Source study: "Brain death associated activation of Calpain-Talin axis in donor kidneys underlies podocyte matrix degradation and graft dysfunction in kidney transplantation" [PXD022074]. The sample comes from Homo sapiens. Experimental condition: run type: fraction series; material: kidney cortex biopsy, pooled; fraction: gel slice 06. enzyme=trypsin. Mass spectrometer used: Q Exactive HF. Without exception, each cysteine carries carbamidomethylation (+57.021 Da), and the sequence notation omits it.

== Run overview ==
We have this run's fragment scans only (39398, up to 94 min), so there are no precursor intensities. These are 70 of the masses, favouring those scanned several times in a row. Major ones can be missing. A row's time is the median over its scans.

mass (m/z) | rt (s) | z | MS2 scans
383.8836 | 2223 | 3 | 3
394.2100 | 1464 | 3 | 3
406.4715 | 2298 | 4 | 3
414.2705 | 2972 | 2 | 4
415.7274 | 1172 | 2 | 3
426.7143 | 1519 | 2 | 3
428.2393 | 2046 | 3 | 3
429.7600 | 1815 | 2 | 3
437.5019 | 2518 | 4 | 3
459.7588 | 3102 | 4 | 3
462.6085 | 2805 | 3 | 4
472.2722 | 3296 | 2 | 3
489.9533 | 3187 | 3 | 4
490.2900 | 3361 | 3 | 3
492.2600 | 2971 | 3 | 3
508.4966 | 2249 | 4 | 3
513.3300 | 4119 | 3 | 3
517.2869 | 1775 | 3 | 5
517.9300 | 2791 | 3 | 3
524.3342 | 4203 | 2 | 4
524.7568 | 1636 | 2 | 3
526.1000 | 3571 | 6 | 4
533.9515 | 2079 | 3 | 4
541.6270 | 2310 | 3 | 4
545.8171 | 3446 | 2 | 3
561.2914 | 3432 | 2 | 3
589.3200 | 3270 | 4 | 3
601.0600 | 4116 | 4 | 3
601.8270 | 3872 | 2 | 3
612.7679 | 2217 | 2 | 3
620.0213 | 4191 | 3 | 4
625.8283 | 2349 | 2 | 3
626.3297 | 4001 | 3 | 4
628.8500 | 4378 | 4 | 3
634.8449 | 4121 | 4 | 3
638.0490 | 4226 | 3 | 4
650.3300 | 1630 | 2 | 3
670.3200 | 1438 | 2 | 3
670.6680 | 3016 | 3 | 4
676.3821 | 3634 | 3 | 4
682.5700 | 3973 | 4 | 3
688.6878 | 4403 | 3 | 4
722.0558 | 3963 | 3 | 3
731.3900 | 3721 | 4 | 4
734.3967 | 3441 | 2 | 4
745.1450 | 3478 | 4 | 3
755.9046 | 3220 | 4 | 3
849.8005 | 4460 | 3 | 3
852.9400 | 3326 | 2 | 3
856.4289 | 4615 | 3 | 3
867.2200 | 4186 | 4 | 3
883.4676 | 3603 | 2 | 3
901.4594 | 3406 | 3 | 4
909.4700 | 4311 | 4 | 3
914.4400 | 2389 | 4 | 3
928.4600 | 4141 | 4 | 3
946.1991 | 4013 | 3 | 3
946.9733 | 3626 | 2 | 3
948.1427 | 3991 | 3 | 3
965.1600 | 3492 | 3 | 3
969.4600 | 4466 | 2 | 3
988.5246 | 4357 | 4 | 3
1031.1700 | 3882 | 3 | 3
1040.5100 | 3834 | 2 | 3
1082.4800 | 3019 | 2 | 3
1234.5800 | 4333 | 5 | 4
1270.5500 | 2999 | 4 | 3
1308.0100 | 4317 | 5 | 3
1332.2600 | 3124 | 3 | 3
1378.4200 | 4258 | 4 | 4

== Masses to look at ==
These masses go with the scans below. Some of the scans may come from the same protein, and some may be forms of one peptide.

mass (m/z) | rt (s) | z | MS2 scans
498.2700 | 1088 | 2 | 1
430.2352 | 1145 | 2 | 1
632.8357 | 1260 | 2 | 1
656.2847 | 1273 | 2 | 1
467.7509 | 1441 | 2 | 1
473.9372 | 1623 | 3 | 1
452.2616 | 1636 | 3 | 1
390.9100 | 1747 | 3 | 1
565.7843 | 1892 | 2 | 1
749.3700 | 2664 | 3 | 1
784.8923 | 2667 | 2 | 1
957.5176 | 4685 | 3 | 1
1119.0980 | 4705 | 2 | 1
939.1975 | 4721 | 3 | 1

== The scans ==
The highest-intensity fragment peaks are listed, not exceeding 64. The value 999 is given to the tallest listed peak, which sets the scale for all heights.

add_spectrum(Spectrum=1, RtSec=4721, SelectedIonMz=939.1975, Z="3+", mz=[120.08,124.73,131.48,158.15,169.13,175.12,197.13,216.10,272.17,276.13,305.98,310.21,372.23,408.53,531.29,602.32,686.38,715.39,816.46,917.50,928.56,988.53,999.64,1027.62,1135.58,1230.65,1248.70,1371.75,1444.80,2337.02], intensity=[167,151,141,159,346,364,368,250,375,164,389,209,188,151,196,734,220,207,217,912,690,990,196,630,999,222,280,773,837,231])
Identified fragments:
y1	175.12
y4	531.29
y5	602.32
y6	715.39
y7	816.46
y8	917.50
y9	988.53
y10	1135.58
y11	1248.70
y13	1444.80
b8	928.56
b9	1027.62
b12	1371.75
b12^2	686.38
int. PV-CO	169.13
int. PV	197.13
int. SQ	216.10
Imm-F	120.08
Proposed sequence: FLREIIGVVSQEPVLFATTIAENIR
Estimated probability: 90%
Runners-up: -

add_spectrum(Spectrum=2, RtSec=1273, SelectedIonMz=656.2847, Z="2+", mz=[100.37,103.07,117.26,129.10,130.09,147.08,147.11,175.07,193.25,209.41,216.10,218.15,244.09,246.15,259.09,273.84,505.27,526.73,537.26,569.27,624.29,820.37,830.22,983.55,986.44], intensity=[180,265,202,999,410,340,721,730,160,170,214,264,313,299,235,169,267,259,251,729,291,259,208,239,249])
Identified fragments:
y1	147.11
y2	218.15
y5	569.27
y7	820.37
b2	175.07
y1-H2O	129.10
y1-NH3	130.09
y5-CH4SO	505.27
b3-H2O	244.09
a2	147.08
p-CH4SO^2	624.29
Proposed sequence: SSSTENHGFM[+15.9949]AK
Estimated probability: 90%
Runners-up: -

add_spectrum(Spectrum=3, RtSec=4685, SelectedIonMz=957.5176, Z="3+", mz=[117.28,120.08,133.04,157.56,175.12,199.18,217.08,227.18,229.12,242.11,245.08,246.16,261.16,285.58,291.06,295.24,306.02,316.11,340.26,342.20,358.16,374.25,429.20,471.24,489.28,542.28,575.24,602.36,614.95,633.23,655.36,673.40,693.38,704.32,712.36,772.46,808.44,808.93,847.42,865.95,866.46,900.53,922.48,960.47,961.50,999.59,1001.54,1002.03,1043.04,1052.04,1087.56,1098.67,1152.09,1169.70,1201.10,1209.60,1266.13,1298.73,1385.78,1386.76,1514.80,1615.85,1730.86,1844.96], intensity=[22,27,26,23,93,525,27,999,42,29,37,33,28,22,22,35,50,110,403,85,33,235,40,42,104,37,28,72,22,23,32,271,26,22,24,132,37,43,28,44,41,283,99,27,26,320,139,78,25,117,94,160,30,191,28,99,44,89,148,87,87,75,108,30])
Identified fragments:
y1	175.12
y2	246.16
y3	374.25
y4	489.28
y5	602.36
y6	673.40
y7	772.46
y8	900.53
y9	999.59
y10	1098.67
y11	1169.70
y12	1298.73
y13	1385.78
y13^2	693.38
y14	1514.80
y15	1615.85
y15^2	808.44
y16^2	865.95
y17^2	922.48
y19^2	1001.54
y20^2	1052.04
y21^2	1087.56
y22^2	1152.09
y23^2	1209.60
y24^2	1266.13
b2	227.18
b3	340.26
y20-H2O^2	1043.04
y23-NH3^2	1201.10
a2	199.18
int. DT	217.08
int. LD	229.12
int. DE	245.08
int. DEA	316.11
int. LLD	342.20
int. LDE	358.16
int. LDEA	429.20
int. LLDE	471.24
Proposed sequence: ILLLDEATSALDTESEAVVQVALDKAR
Estimated probability: 99%
Runners-up: -

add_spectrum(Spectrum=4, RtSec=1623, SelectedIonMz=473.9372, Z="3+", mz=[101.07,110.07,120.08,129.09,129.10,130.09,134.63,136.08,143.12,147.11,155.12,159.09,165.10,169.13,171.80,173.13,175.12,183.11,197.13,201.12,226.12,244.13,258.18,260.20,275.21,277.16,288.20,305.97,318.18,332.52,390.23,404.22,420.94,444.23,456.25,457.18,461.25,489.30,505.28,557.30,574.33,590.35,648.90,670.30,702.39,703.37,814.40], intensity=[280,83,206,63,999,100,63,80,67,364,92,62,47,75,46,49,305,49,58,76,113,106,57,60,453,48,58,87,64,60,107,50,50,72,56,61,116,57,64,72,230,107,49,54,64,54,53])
Identified fragments:
y1	147.11
y2	275.21
y3	390.23
y4	489.30
y5	590.35
b3	404.22
b4	461.25
b5	574.33
b6	702.39
y1-H2O	129.10
y1-NH3	130.09
y2-NH3	258.18
b4-NH3	444.23
b5-NH3	557.30
Imm-Q	101.07
Imm-F	120.08
Proposed sequence: KFQGLQQTVDKK
Estimated probability: 99%
Runners-up: -

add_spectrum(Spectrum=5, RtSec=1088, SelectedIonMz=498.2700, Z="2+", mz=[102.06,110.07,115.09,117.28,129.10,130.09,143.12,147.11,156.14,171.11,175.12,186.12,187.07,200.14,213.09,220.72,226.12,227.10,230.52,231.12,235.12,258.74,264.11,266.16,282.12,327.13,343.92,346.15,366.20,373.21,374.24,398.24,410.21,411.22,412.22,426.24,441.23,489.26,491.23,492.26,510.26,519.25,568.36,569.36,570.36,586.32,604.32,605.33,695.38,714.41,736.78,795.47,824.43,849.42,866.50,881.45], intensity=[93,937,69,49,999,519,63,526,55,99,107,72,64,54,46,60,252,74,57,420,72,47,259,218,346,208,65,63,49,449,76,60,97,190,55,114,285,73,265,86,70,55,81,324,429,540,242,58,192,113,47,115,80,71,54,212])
Identified fragments:
y1	147.11
y3	374.24
y4	489.26
y5	586.32
y6	714.41
y7^2	426.24
b3	282.12
b4	410.21
b8	849.42
y1-H2O	129.10
y1-NH3	130.09
b3-H2O	264.11
int. PDN	327.13
Imm-H	110.07
Proposed sequence: SGHKPDNIK
Estimated probability: 90%
Runners-up: -

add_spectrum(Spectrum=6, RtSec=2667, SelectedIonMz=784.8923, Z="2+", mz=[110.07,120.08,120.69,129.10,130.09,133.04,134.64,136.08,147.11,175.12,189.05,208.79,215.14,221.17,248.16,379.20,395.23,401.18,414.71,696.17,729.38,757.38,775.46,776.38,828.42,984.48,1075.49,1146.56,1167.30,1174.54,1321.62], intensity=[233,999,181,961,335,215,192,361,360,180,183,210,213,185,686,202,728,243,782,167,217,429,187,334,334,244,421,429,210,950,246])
Identified fragments:
y1	147.11
y2	248.16
y3	395.23
b3	401.18
b7	757.38
b7^2	379.20
b8	828.42
b8^2	414.71
b10	1075.49
b11	1174.54
b12	1321.62
y1-H2O	129.10
y1-NH3	130.09
a11	1146.56
p-NH3^2	776.38
Imm-F	120.08
Imm-C(cam)	133.04
Proposed sequence: REDVSGIASCVFTK
Estimated probability: 99%
Runners-up: -

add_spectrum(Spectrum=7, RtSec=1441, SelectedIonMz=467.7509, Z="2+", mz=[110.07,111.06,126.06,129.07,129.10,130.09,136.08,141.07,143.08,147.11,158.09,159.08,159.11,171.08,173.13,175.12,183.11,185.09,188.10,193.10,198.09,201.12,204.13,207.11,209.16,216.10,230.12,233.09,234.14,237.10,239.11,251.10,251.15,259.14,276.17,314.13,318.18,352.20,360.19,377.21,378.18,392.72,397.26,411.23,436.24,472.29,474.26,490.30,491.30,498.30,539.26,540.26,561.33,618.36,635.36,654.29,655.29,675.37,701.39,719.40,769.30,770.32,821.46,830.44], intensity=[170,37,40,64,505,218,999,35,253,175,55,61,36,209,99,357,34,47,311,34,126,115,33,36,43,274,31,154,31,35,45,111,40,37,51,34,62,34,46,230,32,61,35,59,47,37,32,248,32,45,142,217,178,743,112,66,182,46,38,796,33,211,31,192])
Identified fragments:
y1	175.12
y2	276.17
y3	377.21
y4	490.30
y5	561.33
y6	618.36
y7	719.40
b2	216.10
y1-NH3	158.09
y2-NH3	259.14
y3-NH3	360.19
y4-H2O	472.29
y7-H2O	701.39
b2-H2O	198.09
a2	188.10
int. TGA	230.12
Proposed sequence: NTTGALTTR
Estimated probability: 99%
Runners-up: -
Apparently also in the isolation window: LSVHTHLK [z=2] - y1 147.11, b2 201.12, y3 397.26, y4 498.30, y5 635.36, y7 821.46

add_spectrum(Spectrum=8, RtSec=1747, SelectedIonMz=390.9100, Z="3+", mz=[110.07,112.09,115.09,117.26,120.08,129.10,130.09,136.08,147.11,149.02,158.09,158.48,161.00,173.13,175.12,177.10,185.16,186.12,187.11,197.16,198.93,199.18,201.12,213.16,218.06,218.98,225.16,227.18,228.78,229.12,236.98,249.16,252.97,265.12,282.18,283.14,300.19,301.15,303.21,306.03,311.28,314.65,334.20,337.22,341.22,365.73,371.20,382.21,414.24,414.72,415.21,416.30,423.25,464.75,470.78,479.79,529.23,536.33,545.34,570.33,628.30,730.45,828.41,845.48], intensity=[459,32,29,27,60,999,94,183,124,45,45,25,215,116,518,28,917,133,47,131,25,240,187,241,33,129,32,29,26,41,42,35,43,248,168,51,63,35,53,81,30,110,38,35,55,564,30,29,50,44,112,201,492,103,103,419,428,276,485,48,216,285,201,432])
Identified fragments:
y1	175.12
y2	303.21
y3	416.30
y4	545.34
y5^2	337.22
y6	730.45
y6^2	365.73
y7	845.48
y7^2	423.25
y8^2	479.79
y9^2	536.33
b2	213.16
y1-NH3	158.09
y7-H2O^2	414.24
y8-H2O^2	470.78
a2	185.16
int. GK	186.12
int. LL-CO	199.18
int. LD-CO	201.12
int. LL	227.18
int. LD	229.12
int. DGK	301.15
Imm-R-NH3	112.09
Proposed sequence: VLLDGKEIKR
Estimated probability: 99%
Runners-up: -

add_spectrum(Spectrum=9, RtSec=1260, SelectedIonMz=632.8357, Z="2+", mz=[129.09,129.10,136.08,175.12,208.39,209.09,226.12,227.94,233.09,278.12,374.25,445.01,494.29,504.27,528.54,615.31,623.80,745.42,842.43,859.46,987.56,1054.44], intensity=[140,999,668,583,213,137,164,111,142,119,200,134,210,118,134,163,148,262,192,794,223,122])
Identified fragments:
y1	175.12
y3	374.25
y6	745.42
y7	859.46
y8	987.56
y8^2	494.29
y7-NH3	842.43
Imm-Y	136.08
Proposed sequence: YNKNLEEAKR
Estimated probability: 99%
Runners-up: -

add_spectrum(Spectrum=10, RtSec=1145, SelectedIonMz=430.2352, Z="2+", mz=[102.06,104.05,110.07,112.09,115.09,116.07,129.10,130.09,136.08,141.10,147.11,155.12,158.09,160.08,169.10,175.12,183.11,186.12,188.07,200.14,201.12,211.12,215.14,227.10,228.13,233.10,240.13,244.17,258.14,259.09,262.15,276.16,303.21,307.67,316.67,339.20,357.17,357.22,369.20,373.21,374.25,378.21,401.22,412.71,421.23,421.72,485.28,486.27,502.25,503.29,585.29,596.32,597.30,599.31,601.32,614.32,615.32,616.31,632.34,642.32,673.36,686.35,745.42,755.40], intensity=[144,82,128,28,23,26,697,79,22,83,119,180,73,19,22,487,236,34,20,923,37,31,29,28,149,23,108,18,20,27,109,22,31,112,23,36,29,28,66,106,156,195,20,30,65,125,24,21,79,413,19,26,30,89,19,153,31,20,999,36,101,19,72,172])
Against scan 9, the neutral mass is about 405.20 Da lighter. Recurring here: scan 9's y1, y3 and y6.
Identified fragments:
y1	175.12
y2	303.21
y3	374.25
y4	503.29
y5	632.34
y5^2	316.67
y6	745.42
y6^2	373.21
b2	228.13
b3	357.17
y1-NH3	158.09
y3-NH3	357.22
y4-H2O	485.28
y4-NH3	486.27
y5-H2O	614.32
y5-NH3	615.32
y5-H2O^2	307.67
a2	200.14
p-H2O^2	421.23
p-NH3^2	421.72
int. EE	259.09
Imm-E	102.06
Imm-R-NH3	112.09
Proposed sequence: NLEEAKR
Estimated probability: 99%
Runners-up: -

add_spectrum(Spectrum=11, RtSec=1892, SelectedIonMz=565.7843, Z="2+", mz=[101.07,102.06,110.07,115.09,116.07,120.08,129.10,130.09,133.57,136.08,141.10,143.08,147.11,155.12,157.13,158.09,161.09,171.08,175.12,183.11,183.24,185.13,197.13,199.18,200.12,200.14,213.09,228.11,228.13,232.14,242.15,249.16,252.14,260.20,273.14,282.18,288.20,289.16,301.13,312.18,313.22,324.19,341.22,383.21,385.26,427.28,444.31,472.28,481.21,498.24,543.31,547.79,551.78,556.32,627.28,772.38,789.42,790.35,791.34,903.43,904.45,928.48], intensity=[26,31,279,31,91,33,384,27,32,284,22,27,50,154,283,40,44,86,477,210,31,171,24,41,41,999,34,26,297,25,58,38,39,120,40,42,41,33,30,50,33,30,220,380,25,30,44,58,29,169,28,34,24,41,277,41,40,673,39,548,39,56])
Identified fragments:
y1	175.12
y2	312.18
y3	383.21
y4	498.24
y5	627.28
y6	790.35
y7	903.43
b2	228.13
b3	341.22
y1-NH3	158.09
b3-NH3	324.19
a2	200.14
a3	313.22
Imm-E	102.06
Imm-H	110.07
Imm-Y	136.08
Proposed sequence: NLLYEDAHR
Estimated probability: 99%
Runners-up: -

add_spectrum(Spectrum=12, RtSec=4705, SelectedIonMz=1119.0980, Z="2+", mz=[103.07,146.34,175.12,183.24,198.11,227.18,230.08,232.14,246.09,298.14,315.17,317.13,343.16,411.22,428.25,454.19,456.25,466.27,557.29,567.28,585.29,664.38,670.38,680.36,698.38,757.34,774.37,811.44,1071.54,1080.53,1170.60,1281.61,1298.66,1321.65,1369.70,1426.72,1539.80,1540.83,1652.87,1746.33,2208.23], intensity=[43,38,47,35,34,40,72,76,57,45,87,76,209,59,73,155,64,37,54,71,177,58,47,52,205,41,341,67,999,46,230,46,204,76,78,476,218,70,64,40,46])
Identified fragments:
y1	175.12
y2	232.14
y6	774.37
y9	1071.54
y10	1170.60
y11	1298.66
y12	1369.70
y13	1426.72
y14	1539.80
y15	1652.87
b3	230.08
b4	343.16
b5	456.25
b6	585.29
b7	698.38
b8	811.44
y6-NH3	757.34
b6-H2O	567.28
b7-H2O	680.36
a4	315.17
a5	428.25
a6	557.29
a7	670.38
int. LI	227.18
int. CVG	317.13
Proposed sequence: GGDLIEILGAQVPSLPWCVGR
Estimated probability: 90%
Runners-up: -

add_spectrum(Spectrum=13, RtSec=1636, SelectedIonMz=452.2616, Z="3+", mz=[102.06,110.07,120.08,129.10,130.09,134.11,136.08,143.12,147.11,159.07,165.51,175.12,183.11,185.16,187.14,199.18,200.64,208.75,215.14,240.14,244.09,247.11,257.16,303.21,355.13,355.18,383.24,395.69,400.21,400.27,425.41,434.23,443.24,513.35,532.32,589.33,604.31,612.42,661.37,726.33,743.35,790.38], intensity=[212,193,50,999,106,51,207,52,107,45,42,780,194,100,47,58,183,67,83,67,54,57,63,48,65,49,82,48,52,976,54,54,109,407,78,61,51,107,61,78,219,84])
Identified fragments:
y1	175.12
y2	303.21
y3	400.27
y3^2	200.64
y4	513.35
y5	612.42
b6	743.35
y3-NH3	383.24
b6-NH3	726.33
int. EN	244.09
Imm-E	102.06
Proposed sequence: KLEENEVIPKR
Estimated probability: 99%
Runners-up: -

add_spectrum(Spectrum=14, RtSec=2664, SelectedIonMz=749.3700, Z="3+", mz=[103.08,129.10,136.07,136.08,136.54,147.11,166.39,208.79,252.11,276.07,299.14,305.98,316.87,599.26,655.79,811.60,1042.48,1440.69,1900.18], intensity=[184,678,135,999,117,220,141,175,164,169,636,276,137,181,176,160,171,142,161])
Identified fragments: nothing assigned
Proposed sequence: unidentified

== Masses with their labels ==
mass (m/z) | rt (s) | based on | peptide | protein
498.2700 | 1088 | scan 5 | SGHKPDNIK | ABCB1
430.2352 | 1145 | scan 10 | NLEEAKR | ABCB1
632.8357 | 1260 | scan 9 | YNKNLEEAKR | ABCB1
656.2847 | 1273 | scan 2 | SSSTENHGFM[+15.9949]AK | CUBN
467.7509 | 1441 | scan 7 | NTTGALTTR | ABCB1
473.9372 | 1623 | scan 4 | KFQGLQQTVDKK | CUBN
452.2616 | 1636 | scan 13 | KLEENEVIPKR | SDC4
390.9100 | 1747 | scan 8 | VLLDGKEIKR | ABCB1
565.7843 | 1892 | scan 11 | NLLYEDAHR | ARHGEF10L
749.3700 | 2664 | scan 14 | no label | -
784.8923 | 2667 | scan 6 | REDVSGIASCVFTK | LLGL2
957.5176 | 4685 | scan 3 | ILLLDEATSALDTESEAVVQVALDKAR | ABCB1
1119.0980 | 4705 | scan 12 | GGDLIEILGAQVPSLPWCVGR | SH3TC1
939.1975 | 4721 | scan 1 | FLREIIGVVSQEPVLFATTIAENIR | ABCB1

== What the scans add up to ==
- Scans 1, 3, 5, 7, 8, 9 and 10: 7 peptides of ATP-dependent translocase ABCB1 (ABCB1, P08183). These scans cover residues 277-286, 381-389, 465-489, 551-577, 809-817 and 1094-1103 of its 1280 residues.
- Scans 2 and 4: 2 peptides of Cubilin (CUBN, O60494). These scans cover residues 123-134 and 913-924 of its 3623 residues.